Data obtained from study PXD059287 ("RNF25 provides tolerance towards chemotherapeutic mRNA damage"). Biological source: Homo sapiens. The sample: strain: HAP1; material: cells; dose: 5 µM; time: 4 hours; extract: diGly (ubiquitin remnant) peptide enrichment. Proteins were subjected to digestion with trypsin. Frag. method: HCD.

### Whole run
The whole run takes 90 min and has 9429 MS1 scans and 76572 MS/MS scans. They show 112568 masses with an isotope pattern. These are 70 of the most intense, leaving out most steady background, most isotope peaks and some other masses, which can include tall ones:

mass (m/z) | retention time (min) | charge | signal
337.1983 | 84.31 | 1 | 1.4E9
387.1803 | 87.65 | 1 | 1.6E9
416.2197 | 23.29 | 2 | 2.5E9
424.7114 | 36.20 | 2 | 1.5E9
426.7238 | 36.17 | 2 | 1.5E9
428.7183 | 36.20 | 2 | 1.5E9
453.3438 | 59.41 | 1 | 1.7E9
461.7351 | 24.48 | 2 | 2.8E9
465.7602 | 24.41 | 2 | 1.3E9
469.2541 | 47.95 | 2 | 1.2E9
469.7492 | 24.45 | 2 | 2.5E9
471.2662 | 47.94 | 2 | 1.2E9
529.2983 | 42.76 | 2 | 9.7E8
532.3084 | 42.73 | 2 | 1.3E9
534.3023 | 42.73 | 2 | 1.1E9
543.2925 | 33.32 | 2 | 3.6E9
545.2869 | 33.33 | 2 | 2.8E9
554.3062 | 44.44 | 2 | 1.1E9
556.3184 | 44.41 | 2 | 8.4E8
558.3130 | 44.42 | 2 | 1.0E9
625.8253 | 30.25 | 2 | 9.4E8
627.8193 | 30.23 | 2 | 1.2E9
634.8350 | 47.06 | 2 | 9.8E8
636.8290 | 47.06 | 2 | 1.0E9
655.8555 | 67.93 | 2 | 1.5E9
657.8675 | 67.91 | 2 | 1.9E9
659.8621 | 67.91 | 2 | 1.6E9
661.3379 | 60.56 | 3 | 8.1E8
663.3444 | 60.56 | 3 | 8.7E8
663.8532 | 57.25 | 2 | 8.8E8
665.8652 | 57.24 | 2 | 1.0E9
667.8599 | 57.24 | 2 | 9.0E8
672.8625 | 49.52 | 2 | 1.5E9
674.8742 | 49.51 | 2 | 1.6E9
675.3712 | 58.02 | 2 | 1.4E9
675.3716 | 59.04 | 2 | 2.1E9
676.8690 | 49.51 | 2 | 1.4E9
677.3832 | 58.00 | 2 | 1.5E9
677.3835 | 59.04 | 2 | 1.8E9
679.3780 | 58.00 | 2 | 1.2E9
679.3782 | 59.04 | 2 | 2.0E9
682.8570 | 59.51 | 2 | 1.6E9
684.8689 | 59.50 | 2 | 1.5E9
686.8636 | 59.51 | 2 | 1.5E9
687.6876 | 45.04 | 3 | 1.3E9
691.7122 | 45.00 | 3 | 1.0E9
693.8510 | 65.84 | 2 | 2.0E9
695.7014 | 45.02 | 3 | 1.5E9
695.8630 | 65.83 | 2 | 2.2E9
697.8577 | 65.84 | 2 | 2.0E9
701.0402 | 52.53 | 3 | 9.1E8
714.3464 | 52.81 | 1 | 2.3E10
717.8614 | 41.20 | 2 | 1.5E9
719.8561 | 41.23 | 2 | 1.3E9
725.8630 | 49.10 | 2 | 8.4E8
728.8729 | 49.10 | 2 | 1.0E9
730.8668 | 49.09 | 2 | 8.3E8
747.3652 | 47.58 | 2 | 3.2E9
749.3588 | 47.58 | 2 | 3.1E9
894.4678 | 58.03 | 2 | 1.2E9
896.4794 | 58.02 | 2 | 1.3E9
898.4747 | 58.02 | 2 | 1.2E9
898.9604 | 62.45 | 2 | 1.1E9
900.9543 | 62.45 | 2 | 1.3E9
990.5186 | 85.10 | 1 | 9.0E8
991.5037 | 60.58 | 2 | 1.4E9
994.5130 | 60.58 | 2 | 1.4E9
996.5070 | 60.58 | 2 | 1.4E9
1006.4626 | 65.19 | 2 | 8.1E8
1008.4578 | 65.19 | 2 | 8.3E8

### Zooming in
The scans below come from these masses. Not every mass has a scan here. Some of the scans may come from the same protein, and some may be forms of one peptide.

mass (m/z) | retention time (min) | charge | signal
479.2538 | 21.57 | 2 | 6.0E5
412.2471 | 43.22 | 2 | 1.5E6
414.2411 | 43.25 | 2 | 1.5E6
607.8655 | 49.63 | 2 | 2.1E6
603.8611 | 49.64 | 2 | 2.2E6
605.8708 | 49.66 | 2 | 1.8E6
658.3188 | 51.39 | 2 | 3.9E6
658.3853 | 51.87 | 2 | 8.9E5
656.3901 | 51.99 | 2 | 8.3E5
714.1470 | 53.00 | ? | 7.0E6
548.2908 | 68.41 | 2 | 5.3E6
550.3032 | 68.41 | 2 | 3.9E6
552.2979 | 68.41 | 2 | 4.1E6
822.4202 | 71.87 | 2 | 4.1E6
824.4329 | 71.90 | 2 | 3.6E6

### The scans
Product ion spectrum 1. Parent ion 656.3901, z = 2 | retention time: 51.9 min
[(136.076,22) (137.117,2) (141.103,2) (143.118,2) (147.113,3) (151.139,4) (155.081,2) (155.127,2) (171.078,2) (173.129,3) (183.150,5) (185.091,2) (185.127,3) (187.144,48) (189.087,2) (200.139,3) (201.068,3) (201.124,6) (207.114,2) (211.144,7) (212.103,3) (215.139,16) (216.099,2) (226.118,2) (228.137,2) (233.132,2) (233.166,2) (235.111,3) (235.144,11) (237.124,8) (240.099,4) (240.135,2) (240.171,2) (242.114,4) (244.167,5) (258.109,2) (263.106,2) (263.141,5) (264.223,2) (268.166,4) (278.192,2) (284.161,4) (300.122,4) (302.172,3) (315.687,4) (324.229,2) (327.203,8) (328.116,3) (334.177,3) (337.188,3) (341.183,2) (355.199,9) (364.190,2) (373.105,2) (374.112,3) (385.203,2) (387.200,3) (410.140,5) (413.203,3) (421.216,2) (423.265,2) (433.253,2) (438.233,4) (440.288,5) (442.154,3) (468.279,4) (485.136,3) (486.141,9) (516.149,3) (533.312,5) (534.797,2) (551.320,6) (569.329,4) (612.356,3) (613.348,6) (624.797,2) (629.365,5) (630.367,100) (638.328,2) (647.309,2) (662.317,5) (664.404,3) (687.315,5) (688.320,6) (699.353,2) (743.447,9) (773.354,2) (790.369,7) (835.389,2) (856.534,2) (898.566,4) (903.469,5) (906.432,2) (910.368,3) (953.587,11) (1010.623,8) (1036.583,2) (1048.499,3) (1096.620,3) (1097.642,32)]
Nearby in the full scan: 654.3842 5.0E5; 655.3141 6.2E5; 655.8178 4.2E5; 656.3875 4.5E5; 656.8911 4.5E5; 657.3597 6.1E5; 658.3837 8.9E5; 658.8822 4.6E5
Peak labels: 155.08 int(GP) | 173.13 int(IS-28) | 183.15 int(PL-28) | 185.09 int(SP) | 187.14 a2 | 201.12 int(IS) | 211.14 int(PL) | 215.14 b2 | 242.11 int(SGP) | 268.17 int(GPL) | 278.19 y2 | 284.16 b3-18 | 302.17 b3 | 315.69 y6^2 | 324.23 int(PLI) | 341.18 b4-18 | 355.20 int(ISGP) | 438.23 b5-18 | 533.31 y5 | 551.32 b6-18 | 569.33 b6 | 612.36 y6-18 | 630.37 y6 | 664.40 b7-18 | 743.45 y7 | 856.53 y8 | 953.59 y9 | 1097.64 y11
Candidate: TISGPLIPPASPR(+6)
Confidence in the match: almost certain, 99%
Runners-up: none
Source protein: WAS/WASL-interacting protein family member 3 (WIPF3, A6NGB9)

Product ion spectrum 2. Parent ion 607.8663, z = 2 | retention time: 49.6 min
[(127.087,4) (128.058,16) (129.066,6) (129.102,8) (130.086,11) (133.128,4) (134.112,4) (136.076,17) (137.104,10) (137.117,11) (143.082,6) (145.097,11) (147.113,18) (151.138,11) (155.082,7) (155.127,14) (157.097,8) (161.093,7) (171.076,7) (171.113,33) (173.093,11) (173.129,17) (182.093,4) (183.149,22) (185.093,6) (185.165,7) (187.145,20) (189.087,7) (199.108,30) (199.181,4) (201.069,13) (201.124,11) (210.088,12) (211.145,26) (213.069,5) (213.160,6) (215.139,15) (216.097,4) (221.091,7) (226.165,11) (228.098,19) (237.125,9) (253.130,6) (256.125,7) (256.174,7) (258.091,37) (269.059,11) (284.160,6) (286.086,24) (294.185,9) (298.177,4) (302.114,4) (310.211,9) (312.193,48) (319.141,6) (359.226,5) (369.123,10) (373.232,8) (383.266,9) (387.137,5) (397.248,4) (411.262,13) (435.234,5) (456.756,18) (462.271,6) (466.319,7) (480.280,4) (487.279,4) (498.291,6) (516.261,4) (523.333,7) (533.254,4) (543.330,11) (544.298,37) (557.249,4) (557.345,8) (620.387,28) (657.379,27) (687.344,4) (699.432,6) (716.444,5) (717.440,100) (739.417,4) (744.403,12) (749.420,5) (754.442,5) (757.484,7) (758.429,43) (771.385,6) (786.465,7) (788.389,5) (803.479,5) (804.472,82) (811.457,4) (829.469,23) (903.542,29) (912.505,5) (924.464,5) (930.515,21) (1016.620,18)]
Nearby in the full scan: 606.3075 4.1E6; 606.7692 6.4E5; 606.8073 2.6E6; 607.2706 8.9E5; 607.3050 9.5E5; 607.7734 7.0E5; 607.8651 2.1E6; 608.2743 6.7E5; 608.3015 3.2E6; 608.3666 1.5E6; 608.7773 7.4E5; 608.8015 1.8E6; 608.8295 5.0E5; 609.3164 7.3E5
Peak labels: 137.12 y1-18 | 155.13 y1 | 171.11 a2 | 199.11 b2 | 256.17 y2 | 284.16 int(VSP) | 294.19 b3-18 | 310.21 int(PLV) | 312.19 b3 | 359.23 y7^2 | 383.27 a4 | 397.25 int(PLVS) | 411.26 b4 | 462.27 int(PPGPL) | 480.28 b5-18 | 498.29 b5 | 523.33 y5 | 557.35 y11^2 | 620.39 y6 | 699.43 y7-18 | 717.44 y7 | 749.42 b8 | 786.47 y8-18 | 804.47 y8 | 903.54 y9 | 1016.62 y10
Candidate: TPLVSPPGPLTK(+8)
Confidence in the match: almost certain, 99%
Runners-up: none
Source protein: WAS/WASL-interacting protein family member 3 (WIPF3, A6NGB9)

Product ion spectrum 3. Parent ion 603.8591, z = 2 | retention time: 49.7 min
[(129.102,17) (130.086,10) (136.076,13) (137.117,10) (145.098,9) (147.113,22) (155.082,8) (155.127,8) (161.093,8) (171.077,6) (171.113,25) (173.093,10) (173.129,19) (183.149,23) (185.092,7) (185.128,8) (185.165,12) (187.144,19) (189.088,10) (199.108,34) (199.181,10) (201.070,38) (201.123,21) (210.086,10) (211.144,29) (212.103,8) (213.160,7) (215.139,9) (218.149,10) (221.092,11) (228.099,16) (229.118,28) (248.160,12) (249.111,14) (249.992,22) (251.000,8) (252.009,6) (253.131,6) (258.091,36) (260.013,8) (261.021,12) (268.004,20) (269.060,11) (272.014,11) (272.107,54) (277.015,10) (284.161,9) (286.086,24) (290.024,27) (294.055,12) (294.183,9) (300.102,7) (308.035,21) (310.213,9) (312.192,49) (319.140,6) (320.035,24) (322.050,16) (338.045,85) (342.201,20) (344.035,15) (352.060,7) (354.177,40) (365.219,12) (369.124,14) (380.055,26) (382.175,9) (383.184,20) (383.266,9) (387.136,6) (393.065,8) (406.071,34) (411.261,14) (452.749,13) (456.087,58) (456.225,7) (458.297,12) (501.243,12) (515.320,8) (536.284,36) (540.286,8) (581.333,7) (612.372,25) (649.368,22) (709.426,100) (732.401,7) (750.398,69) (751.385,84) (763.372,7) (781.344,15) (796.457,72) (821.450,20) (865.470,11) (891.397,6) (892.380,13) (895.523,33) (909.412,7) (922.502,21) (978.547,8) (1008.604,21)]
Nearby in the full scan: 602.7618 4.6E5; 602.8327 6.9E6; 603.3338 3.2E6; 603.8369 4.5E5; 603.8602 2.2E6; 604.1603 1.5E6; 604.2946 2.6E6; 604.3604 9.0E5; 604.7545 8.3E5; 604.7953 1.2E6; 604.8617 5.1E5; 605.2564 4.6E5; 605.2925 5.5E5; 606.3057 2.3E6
Compared with scan 2, this peptide measures about 8.01 Da lighter. Shared peaks include scan 2's b2, b3 and b4. Moved by the same mass: that scan's y1 to 147.11, y2 to 248.16, y5 to 515.32, y6 to 612.37, y7 to 709.43.
Peak labels: 129.10 y1-18 | 130.09 y1-17 | 147.11 y1 | 171.11 a2 | 199.11 b2 | 248.16 y2 | 284.16 int(VSP) | 294.18 b3-18 | 310.21 int(PLV) | 312.19 b3 | 365.22 int(PGPL) | 383.27 a4 | 411.26 b4 | 458.30 y4 | 515.32 y5 | 612.37 y6 | 709.43 y7 | 796.46 y8 | 895.52 y9 | 1008.60 y10
Candidate: TPLVSPPGPLTK
Confidence in the match: almost certain, 99%
Runners-up: none
Source protein: WAS/WASL-interacting protein family member 3 (WIPF3, A6NGB9)

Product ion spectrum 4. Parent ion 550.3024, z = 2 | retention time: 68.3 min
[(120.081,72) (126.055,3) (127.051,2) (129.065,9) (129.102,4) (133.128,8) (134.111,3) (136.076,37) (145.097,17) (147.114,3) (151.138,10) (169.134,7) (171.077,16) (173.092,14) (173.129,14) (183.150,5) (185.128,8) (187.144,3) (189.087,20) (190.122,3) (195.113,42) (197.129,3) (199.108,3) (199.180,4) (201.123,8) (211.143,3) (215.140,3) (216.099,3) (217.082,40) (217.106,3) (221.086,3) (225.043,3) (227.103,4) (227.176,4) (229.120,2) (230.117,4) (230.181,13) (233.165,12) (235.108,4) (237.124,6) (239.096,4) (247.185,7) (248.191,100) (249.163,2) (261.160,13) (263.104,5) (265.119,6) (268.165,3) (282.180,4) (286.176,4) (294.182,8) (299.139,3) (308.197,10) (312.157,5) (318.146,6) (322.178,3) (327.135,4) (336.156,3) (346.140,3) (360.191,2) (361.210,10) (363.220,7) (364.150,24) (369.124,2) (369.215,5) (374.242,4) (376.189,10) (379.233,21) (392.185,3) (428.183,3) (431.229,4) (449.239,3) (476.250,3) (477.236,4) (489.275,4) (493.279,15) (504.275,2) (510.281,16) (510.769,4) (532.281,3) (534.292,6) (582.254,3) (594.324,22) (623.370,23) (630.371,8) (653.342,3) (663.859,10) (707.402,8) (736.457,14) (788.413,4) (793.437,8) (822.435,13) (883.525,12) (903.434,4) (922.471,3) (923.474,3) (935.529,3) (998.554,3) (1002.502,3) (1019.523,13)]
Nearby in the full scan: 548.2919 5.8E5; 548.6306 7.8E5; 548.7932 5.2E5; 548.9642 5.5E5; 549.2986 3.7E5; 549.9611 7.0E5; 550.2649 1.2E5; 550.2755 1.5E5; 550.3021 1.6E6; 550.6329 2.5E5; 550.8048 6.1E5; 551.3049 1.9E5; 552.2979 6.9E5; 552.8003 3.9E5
Peak labels: 120.08 immonium F | 133.13 y1-18 | 134.11 y1-17 | 151.14 y1 | 189.09 a2 | 217.08 b2 | 230.18 y2-18 | 248.19 y2 | 336.16 a3 | 346.14 b3-18 | 363.22 y3 | 364.15 b3 | 374.24 int(FLI) | 376.19 int(DFL) | 449.24 a4 | 477.24 b4 | 510.28 y4 | 623.37 y5 | 736.46 y6 | 883.53 y7 | 998.55 y8
Candidate: TDFLIFDPK(+4)
Confidence in the match: almost certain, 99%
Runners-up: none
Source protein: Heparanase (HPSE, Q9Y251)

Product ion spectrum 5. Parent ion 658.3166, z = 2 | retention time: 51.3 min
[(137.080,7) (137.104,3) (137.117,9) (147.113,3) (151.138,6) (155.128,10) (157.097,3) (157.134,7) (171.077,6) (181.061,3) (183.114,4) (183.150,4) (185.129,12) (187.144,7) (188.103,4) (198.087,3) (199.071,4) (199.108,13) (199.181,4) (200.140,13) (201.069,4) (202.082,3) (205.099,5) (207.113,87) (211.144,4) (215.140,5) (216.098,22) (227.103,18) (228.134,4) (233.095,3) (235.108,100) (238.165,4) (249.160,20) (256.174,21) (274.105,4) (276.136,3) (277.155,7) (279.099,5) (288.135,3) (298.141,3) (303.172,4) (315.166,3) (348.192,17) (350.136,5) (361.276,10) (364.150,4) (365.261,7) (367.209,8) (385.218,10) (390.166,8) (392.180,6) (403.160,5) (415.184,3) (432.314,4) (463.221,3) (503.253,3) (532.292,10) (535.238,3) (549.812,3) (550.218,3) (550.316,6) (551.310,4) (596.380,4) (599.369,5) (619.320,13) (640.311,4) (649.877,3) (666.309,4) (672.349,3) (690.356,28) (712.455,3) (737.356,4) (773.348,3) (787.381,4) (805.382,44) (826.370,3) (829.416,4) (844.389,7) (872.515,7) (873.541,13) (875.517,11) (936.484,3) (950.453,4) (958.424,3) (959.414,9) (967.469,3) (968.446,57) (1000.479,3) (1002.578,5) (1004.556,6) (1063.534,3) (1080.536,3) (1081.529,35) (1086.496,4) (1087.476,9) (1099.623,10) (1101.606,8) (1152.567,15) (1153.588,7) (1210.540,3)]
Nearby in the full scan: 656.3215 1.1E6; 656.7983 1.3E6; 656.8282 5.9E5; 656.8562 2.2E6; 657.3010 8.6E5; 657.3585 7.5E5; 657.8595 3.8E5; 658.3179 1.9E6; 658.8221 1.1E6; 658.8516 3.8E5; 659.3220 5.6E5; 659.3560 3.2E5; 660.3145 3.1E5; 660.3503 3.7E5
Peak labels: 137.12 y1-18 | 155.13 y1 | 157.13 int(AL-28) | 185.13 int(AL) | 207.11 a2 | 235.11 b2 | 238.17 y2-18 | 249.16 int(LY-28) | 256.17 y2 | 274.11 int(DAS) | 277.16 int(LY) | 279.10 int(YD) | 348.19 b3 | 350.14 int(YDA) | 364.15 int(SFE) | 367.21 y3-18 | 385.22 y3 | 392.18 int(LYD) | 463.22 int(ALYD) | 619.32 y5 | 672.35 y6-18 | 690.36 y6 | 805.38 y7 | 968.45 y8 | 1081.53 y9 | 1152.57 y10
Candidate: YALYDASFETK(+8)
Confidence in the match: almost certain, 99%
Runners-up: none
Source protein: Destrin (DSTN, P60981)

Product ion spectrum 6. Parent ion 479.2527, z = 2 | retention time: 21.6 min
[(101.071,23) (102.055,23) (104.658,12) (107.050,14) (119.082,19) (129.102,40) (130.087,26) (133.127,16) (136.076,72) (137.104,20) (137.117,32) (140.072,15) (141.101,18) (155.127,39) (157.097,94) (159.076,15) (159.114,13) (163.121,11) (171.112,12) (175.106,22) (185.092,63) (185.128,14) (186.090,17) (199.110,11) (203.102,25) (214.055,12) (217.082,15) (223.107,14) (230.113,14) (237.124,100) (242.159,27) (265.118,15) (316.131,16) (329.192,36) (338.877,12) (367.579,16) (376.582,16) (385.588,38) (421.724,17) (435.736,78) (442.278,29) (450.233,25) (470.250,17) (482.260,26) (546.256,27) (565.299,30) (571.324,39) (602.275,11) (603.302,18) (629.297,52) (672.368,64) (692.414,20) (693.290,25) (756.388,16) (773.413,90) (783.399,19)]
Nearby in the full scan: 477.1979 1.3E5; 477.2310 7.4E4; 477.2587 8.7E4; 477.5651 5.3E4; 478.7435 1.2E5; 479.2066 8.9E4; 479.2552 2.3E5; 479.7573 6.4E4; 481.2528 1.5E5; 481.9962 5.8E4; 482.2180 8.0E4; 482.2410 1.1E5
Peak labels: 102.06 immonium E | 137.12 y1-18 | 155.13 y1 | 157.10 a2 | 185.09 b2 | 242.16 y2 | 329.19 y3 | 435.74 y8^2 | 442.28 y4 | 470.25 precursor-18^2 | 571.32 y5 | 672.37 y6 | 756.39 y7-17 | 773.41 y7
Candidate: SPTTELSSK(+8)
Confidence in the match: almost certain, 99%
Runners-up: none
Source protein: WAS/WASL-interacting protein family member 3 (WIPF3, A6NGB9)

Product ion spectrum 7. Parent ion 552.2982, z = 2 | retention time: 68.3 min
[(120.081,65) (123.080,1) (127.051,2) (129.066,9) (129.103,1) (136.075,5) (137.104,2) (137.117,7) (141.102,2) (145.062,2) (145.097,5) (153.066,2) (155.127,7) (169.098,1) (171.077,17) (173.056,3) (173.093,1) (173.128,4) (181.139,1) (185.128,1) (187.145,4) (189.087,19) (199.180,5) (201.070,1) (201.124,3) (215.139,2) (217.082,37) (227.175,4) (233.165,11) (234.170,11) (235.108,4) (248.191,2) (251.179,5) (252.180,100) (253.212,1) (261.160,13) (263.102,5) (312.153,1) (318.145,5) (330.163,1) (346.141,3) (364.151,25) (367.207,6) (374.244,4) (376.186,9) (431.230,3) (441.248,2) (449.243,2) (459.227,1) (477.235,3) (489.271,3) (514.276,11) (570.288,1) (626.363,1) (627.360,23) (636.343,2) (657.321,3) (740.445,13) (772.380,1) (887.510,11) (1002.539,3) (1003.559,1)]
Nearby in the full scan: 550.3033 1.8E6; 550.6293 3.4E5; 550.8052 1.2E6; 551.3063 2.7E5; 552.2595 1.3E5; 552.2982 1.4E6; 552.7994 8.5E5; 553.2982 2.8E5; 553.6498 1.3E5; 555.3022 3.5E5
Relative to scan 4, this peptide measures about 3.99 Da heavier. Shared peaks include scan 4's b2, b3 and b4. Shifted by that mass: scan 4's y1 to 155.13, y2 to 252.18, y3 to 367.21, y4 to 514.28, y5 to 627.36.
Peak labels: 120.08 immonium F | 137.12 y1-18 | 155.13 y1 | 189.09 a2 | 199.18 int(LI-28) | 217.08 b2 | 227.18 int(LI) | 233.17 int(FL-28) | 234.17 y2-18 | 235.11 int(DF-28) | 252.18 y2 | 261.16 int(FL) | 263.10 int(DF) | 346.14 b3-18 | 364.15 b3 | 367.21 y3 | 374.24 int(FLI) | 376.19 int(DFL) | 449.24 a4 | 459.23 b4-18 | 477.24 b4 | 489.27 int(DFLI) | 514.28 y4 | 627.36 y5 | 740.45 y6 | 887.51 y7 | 1002.54 y8
Candidate: TDFLIFDPK(+8)
Confidence in the match: almost certain, 99%
Runners-up: none
Source protein: Heparanase (HPSE, Q9Y251)

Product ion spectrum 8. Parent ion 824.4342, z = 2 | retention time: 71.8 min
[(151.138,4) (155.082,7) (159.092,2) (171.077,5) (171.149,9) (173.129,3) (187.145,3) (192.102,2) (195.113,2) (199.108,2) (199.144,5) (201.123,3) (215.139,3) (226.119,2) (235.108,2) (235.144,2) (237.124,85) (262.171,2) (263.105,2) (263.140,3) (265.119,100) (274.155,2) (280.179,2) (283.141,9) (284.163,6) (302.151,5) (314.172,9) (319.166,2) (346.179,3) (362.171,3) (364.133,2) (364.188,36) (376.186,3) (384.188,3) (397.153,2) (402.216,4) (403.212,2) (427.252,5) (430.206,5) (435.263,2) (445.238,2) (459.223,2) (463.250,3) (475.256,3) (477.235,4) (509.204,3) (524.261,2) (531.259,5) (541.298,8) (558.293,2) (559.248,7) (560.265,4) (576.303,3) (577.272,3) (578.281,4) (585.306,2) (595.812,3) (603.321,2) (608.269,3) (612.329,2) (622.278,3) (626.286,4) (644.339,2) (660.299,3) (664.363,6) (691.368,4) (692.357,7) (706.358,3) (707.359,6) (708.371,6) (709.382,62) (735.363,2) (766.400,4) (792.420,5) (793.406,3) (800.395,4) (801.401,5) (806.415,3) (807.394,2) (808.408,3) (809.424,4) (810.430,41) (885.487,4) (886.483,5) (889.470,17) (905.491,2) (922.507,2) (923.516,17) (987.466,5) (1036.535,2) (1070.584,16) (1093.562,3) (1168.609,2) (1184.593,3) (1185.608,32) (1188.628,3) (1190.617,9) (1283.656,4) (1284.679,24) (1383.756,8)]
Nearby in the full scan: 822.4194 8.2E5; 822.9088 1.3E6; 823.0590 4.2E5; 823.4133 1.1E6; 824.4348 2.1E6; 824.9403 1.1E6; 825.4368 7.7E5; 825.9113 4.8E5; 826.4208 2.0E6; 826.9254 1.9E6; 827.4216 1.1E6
Peak labels: 151.14 y1 | 171.15 int(VV-28) | 187.15 int(IT-28) | 199.11 int(TP) | 199.14 int(VV) | 215.14 int(IT) | 235.11 int(DF-28) | 235.14 int(YV-28) | 237.12 a2 | 262.17 y2-18 | 263.11 int(DF) | 263.14 int(YV) | 265.12 b2 | 280.18 y2 | 283.14 int(PAN) | 314.17 int(VVD) | 346.18 b3-18 | 362.17 int(VDF) | 364.19 b3 | 376.19 int(DFI) | 384.19 int(TPAN) | 427.25 y3 | 430.21 int(PANF) | 435.26 a4 | 463.25 b4 | 475.26 int(VDFI) | 477.24 int(YVVD) | 524.26 y4-17 | 541.30 y4 | 559.25 int(PANFE) | 578.28 b5 | 612.33 y5 | 691.37 y6-18 | 692.36 y6-17 | 709.38 y6 | 792.42 y7-18 | 793.41 y7-17 | 810.43 y7 | 923.52 y8 | 1036.54 b9 | 1070.58 y9 | 1185.61 y10 | 1284.68 y11 | 1383.76 y12
Candidate: TYVVDFITPANFEK(+4)
Confidence in the match: almost certain, 99%
Runners-up: none
Source protein: Zinc finger and BTB domain-containing protein 39 (ZBTB39, O15060)

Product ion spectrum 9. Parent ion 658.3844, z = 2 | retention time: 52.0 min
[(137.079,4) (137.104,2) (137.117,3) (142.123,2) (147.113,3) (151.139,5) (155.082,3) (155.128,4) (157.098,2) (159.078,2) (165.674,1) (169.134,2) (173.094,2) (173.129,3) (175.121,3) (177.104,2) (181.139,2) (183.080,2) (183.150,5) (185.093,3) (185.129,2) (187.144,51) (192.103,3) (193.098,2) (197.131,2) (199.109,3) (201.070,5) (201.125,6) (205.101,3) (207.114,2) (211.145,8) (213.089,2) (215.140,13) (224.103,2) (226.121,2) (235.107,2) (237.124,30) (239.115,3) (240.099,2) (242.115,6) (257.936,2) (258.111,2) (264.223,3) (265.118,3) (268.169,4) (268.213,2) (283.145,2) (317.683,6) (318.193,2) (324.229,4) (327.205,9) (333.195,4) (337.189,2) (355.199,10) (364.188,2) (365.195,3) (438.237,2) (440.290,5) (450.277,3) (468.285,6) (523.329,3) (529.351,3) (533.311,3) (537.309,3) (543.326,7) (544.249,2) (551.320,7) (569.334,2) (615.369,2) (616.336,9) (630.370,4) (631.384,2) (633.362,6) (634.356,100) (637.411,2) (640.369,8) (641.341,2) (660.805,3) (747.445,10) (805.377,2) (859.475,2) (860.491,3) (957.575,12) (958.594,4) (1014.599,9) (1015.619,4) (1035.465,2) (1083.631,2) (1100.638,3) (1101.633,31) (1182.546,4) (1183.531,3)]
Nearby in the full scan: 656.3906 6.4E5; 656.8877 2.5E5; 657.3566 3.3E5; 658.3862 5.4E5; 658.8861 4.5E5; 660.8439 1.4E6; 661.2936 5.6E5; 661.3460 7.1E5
Against scan 1, the neutral mass is about 3.99 Da heavier. Recurring here: that scan's b2 and b6. Shifted by that mass, divided by the ion's charge: scan 1's y5 to 537.31, y6 to 634.36, y6^2 to 317.68, y7 to 747.45, y9 to 957.58.
Peak labels: 155.08 int(GP) | 157.10 int(SP-28) | 159.08 int(AS) | 173.13 int(IS-28) | 183.15 int(PL-28) | 185.09 int(SP) | 185.13 y1 | 187.14 a2 | 197.13 b2-18 | 201.13 int(IS) | 211.15 int(PL) | 215.14 b2 | 224.10 int(SGP-18) | 242.12 int(SGP) | 268.17 int(GPL) | 317.68 y6^2 | 324.23 int(PLI) | 355.20 int(ISGP) | 438.24 b5-18 | 537.31 y5 | 551.32 y11^2 | 569.33 b6 | 634.36 y6 | 747.45 y7 | 957.58 y9 | 1014.60 y10 | 1083.63 y11-18 | 1101.63 y11
Candidate: TISGPLIPPASPR(+10)
Confidence in the match: almost certain, 99%
Runners-up: none
Source protein: WAS/WASL-interacting protein family member 3 (WIPF3, A6NGB9)

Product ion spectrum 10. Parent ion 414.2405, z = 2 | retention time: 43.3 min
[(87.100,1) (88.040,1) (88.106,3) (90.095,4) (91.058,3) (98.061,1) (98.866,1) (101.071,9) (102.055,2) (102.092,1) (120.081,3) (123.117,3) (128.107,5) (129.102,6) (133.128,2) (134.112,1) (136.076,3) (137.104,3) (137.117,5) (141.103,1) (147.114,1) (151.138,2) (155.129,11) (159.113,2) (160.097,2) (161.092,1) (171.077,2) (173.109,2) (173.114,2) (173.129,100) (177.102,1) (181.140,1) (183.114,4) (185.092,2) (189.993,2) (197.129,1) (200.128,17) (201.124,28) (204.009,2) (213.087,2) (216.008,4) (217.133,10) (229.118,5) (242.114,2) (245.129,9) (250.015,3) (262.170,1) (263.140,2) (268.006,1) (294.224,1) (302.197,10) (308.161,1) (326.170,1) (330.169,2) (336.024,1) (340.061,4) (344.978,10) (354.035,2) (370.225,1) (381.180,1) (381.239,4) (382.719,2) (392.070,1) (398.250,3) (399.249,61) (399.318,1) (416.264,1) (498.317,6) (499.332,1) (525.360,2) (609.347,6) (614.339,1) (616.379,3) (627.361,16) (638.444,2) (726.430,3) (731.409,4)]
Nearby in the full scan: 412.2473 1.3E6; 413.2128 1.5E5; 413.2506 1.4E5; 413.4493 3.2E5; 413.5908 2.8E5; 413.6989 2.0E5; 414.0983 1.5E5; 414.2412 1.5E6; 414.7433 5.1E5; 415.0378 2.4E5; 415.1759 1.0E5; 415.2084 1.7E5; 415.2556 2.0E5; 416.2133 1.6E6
Peak labels: 102.06 immonium E | 120.08 immonium F | 137.12 y1-18 | 155.13 y1 | 173.13 a2 | 183.11 b2-18 | 197.13 int(VP) | 201.12 b2 | 217.13 int(PF-28) | 229.12 int(VE) | 245.13 int(PF) | 302.20 y2 | 308.16 int(EVP-18) | 326.17 int(EVP) | 330.17 b3 | 381.24 y3-18 | 399.25 y3 | 498.32 y4 | 609.35 y5-18 | 627.36 y5 | 726.43 y6
Candidate: TVEVPFK(+8)
Confidence in the match: almost certain, 99%
Runners-up: none
Source protein: GMP reductase 2 (GMPR2, Q9P2T1)

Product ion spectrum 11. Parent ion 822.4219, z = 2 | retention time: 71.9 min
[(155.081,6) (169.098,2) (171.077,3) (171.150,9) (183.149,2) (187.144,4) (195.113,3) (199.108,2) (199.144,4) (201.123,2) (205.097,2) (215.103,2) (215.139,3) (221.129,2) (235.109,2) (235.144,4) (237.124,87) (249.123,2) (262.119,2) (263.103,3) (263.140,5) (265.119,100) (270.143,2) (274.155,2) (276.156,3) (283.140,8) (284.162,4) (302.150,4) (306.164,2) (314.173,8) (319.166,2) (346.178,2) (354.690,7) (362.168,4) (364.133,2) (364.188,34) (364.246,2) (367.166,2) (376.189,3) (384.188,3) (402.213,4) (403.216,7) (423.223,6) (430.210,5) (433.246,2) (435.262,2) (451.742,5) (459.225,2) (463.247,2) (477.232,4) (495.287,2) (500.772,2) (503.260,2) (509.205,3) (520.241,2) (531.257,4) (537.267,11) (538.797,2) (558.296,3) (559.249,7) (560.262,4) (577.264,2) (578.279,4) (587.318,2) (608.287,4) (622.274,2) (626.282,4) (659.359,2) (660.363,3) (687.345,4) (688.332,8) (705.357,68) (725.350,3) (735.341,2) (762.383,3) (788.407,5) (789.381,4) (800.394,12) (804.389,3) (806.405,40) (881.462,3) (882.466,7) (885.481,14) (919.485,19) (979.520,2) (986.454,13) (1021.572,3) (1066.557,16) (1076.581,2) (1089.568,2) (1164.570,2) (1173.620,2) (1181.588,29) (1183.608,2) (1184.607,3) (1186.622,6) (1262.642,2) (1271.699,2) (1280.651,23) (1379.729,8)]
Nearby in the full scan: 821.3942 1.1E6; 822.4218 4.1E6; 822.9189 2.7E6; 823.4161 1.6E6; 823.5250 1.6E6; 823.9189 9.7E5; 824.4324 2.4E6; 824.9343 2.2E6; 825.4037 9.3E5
Compared with scan 8, the neutral mass is about 4.02 Da lighter. The peaks in common include scan 8's b2, b3 and b5. Moved by the same mass: scan 8's y2 to 276.16, y3 to 423.22, y4 to 537.27, y6 to 705.36, y7 to 806.41.
Peak labels: 169.10 int(PA) | 171.15 int(VV-28) | 187.14 int(IT-28) | 199.11 int(TP) | 199.14 int(VV) | 215.10 int(VD) | 215.14 int(IT) | 235.11 int(DF-28) | 235.14 int(YV-28) | 237.12 a2 | 262.12 int(NF) | 263.10 int(DF) | 263.14 int(YV) | 265.12 b2 | 270.14 int(TPA) | 276.16 y2 | 283.14 int(PAN) | 314.17 int(VVD) | 346.18 b3-18 | 364.19 b3 | 376.19 int(DFI) | 384.19 int(TPAN) | 423.22 y3 | 430.21 int(PANF) | 477.23 int(YVVD) | 520.24 y4-17 | 537.27 y4 | 559.25 int(PANFE) | 578.28 b5 | 687.35 y6-18 | 688.33 y6-17 | 705.36 y6 | 725.35 b6 | 789.38 y7-17 | 806.41 y7 | 919.49 y8 | 1066.56 y9 | 1089.57 b10-18 | 1164.57 y10-17 | 1181.59 y10 | 1262.64 y11-18 | 1280.65 y11 | 1379.73 y12
Candidate: TYVVDFITPANFEK
Confidence in the match: almost certain, 99%
Runners-up: none
Source protein: Zinc finger and BTB domain-containing protein 39 (ZBTB39, O15060)

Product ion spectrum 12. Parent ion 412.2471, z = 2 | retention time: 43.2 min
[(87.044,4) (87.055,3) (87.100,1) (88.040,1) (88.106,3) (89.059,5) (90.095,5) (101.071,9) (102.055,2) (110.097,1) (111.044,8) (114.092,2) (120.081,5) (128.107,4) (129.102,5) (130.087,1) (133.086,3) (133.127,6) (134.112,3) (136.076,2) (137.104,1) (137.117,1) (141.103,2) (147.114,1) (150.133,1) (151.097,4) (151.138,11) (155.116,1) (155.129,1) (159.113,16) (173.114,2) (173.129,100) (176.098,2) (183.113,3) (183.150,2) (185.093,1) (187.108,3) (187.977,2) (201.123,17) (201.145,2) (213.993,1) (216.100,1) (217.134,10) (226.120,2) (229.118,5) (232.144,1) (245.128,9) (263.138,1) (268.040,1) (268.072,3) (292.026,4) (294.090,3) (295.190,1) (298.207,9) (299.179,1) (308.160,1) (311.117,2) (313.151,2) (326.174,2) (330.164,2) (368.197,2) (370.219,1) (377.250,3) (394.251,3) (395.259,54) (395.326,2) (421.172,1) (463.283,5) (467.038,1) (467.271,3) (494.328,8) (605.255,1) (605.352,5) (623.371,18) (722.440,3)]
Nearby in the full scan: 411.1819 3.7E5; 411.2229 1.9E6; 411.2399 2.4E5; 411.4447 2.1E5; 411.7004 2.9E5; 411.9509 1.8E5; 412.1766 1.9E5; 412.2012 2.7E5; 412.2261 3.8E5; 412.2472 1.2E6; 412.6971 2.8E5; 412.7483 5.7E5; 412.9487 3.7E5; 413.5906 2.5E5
Compared with scan 10, the neutral mass is about 3.99 Da lighter. Recurring here: scan 10's b2 and b3. Moved by the same mass: scan 10's y1 to 151.14, y2 to 298.21, y3 to 395.26, y4 to 494.33, y5 to 623.37.
Peak labels: 102.06 immonium E | 120.08 immonium F | 133.13 y1-18 | 134.11 y1-17 | 151.14 y1 | 173.13 a2 | 183.11 b2-18 | 201.12 b2 | 217.13 int(PF-28) | 229.12 int(VE) | 245.13 int(PF) | 298.21 y2 | 308.16 int(EVP-18) | 326.17 int(EVP) | 330.16 b3 | 377.25 y3-18 | 395.26 y3 | 494.33 y4 | 623.37 y5 | 722.44 y6
Candidate: TVEVPFK(+4)
Confidence in the match: almost certain, 99%
Runners-up: none
Source protein: GMP reductase 2 (GMPR2, Q9P2T1)

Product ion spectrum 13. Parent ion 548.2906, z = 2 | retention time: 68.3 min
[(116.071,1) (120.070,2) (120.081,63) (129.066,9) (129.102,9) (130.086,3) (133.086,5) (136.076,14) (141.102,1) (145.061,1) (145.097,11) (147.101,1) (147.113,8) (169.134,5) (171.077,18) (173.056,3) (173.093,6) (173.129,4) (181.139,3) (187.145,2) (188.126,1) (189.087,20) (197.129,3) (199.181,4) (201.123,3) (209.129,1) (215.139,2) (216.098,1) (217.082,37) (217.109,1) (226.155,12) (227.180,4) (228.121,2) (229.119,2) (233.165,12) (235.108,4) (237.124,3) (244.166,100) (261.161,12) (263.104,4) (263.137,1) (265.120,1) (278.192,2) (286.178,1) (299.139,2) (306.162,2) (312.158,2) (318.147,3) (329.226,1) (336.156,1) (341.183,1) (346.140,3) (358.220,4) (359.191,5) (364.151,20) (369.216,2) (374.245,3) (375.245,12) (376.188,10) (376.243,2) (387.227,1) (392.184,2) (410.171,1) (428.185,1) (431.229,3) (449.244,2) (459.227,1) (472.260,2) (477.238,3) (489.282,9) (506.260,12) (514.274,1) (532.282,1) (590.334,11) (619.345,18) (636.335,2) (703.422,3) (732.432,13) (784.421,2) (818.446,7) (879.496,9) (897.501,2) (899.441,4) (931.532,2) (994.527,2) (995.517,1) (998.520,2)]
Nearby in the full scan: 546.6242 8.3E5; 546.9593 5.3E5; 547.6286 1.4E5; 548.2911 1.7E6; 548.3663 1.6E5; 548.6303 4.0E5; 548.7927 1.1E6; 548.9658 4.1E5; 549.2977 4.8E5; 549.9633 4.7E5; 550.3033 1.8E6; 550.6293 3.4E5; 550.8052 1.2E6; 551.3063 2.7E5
Relative to scan 4, this peptide measures about 4.02 Da lighter. The peaks in common include scan 4's b2, b3 and b4. Shifted by that mass: scan 4's y1 to 147.11, y2 to 244.17, y3 to 359.19, y4 to 506.26, y5 to 619.35.
Peak labels: 120.08 immonium F | 129.10 y1-18 | 130.09 y1-17 | 147.11 y1 | 189.09 a2 | 217.08 b2 | 226.16 y2-18 | 233.17 int(FL-28) | 235.11 int(DF-28) | 244.17 y2 | 261.16 int(FL) | 263.10 int(DF) | 336.16 a3 | 341.18 y3-18 | 346.14 b3-18 | 359.19 y3 | 364.15 b3 | 374.25 int(FLI) | 376.19 int(DFL) | 459.23 b4-18 | 477.24 b4 | 506.26 y4 | 619.35 y5 | 732.43 y6 | 879.50 y7 | 994.53 y8
Candidate: TDFLIFDPK
Confidence in the match: almost certain, 99%
Runners-up: none
Source protein: Heparanase (HPSE, Q9Y251)

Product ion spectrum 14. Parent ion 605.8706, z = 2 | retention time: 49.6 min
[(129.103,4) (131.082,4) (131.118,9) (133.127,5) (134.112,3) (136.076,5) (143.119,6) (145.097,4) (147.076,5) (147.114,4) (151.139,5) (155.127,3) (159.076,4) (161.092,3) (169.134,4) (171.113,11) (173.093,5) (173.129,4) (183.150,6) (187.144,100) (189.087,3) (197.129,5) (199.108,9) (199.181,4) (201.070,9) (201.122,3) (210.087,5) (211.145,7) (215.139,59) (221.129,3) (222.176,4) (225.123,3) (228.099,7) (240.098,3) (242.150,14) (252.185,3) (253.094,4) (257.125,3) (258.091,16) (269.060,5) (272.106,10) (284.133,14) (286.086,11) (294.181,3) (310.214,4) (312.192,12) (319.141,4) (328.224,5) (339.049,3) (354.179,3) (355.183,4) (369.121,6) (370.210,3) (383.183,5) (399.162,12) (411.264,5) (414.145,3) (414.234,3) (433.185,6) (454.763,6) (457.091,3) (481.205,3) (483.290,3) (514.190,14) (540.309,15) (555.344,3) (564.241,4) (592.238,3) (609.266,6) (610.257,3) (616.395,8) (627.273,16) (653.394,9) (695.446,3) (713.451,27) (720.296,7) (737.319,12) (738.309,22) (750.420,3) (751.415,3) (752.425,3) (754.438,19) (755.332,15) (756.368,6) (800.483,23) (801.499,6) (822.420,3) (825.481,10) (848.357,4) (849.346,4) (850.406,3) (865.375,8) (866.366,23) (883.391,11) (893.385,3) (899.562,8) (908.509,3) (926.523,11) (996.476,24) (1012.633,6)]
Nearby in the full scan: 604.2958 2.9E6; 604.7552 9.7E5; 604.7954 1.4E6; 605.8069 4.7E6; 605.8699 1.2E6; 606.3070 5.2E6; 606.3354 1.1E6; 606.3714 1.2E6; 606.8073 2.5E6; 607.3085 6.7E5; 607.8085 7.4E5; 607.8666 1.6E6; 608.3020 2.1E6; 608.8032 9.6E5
Against scan 3, the neutral mass is about 4.02 Da heavier. The peaks in common include that scan's b2, b3 and b4. Shifted by that mass: that scan's y1 to 151.14, y2 to 252.19, y6 to 616.40, y7 to 713.45, y8 to 800.48.
Peak labels: 133.13 y1-18 | 134.11 y1-17 | 151.14 y1 | 171.11 a2 | 199.11 b2 | 252.19 y2 | 294.18 b3-18 | 312.19 b3 | 411.26 b4 | 555.34 y11^2 | 616.40 y6 | 695.45 y7-18 | 713.45 y7 | 800.48 y8 | 899.56 y9 | 1012.63 y10
Candidate: TPLVSPPGPLTK(+4)
Confidence in the match: almost certain, 99%
Runners-up: none
Source protein: WAS/WASL-interacting protein family member 3 (WIPF3, A6NGB9)

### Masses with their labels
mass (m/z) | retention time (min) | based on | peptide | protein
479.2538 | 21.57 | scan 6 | SPTTELSSK(+8) | WIPF3
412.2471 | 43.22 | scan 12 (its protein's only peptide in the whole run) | TVEVPFK(+4) | GMPR2 (rests on one peptide)
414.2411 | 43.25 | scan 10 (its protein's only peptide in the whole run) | TVEVPFK(+8) | GMPR2 (rests on one peptide)
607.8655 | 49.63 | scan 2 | TPLVSPPGPLTK(+8) | WIPF3
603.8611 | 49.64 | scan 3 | TPLVSPPGPLTK | WIPF3
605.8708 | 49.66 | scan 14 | TPLVSPPGPLTK(+4) | WIPF3
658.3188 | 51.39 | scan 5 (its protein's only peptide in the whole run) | YALYDASFETK(+8) | DSTN (rests on one peptide)
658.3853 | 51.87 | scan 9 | TISGPLIPPASPR(+10) | WIPF3
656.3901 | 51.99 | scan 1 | TISGPLIPPASPR(+6) | WIPF3
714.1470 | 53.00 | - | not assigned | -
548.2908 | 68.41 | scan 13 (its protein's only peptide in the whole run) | TDFLIFDPK | HPSE (rests on one peptide)
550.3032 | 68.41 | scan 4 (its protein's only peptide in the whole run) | TDFLIFDPK(+4) | HPSE (rests on one peptide)
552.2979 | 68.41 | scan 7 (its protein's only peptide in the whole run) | TDFLIFDPK(+8) | HPSE (rests on one peptide)
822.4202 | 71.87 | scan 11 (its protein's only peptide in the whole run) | TYVVDFITPANFEK | ZBTB39 (rests on one peptide)
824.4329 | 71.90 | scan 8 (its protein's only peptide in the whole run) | TYVVDFITPANFEK(+4) | ZBTB39 (rests on one peptide)

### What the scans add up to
- Scans 1, 2, 3, 6, 9 and 14: 3 peptides of WAS/WASL-interacting protein family member 3 (WIPF3, A6NGB9). These scans cover residues 139-151, 198-209 and 383-391 of its 483 residues.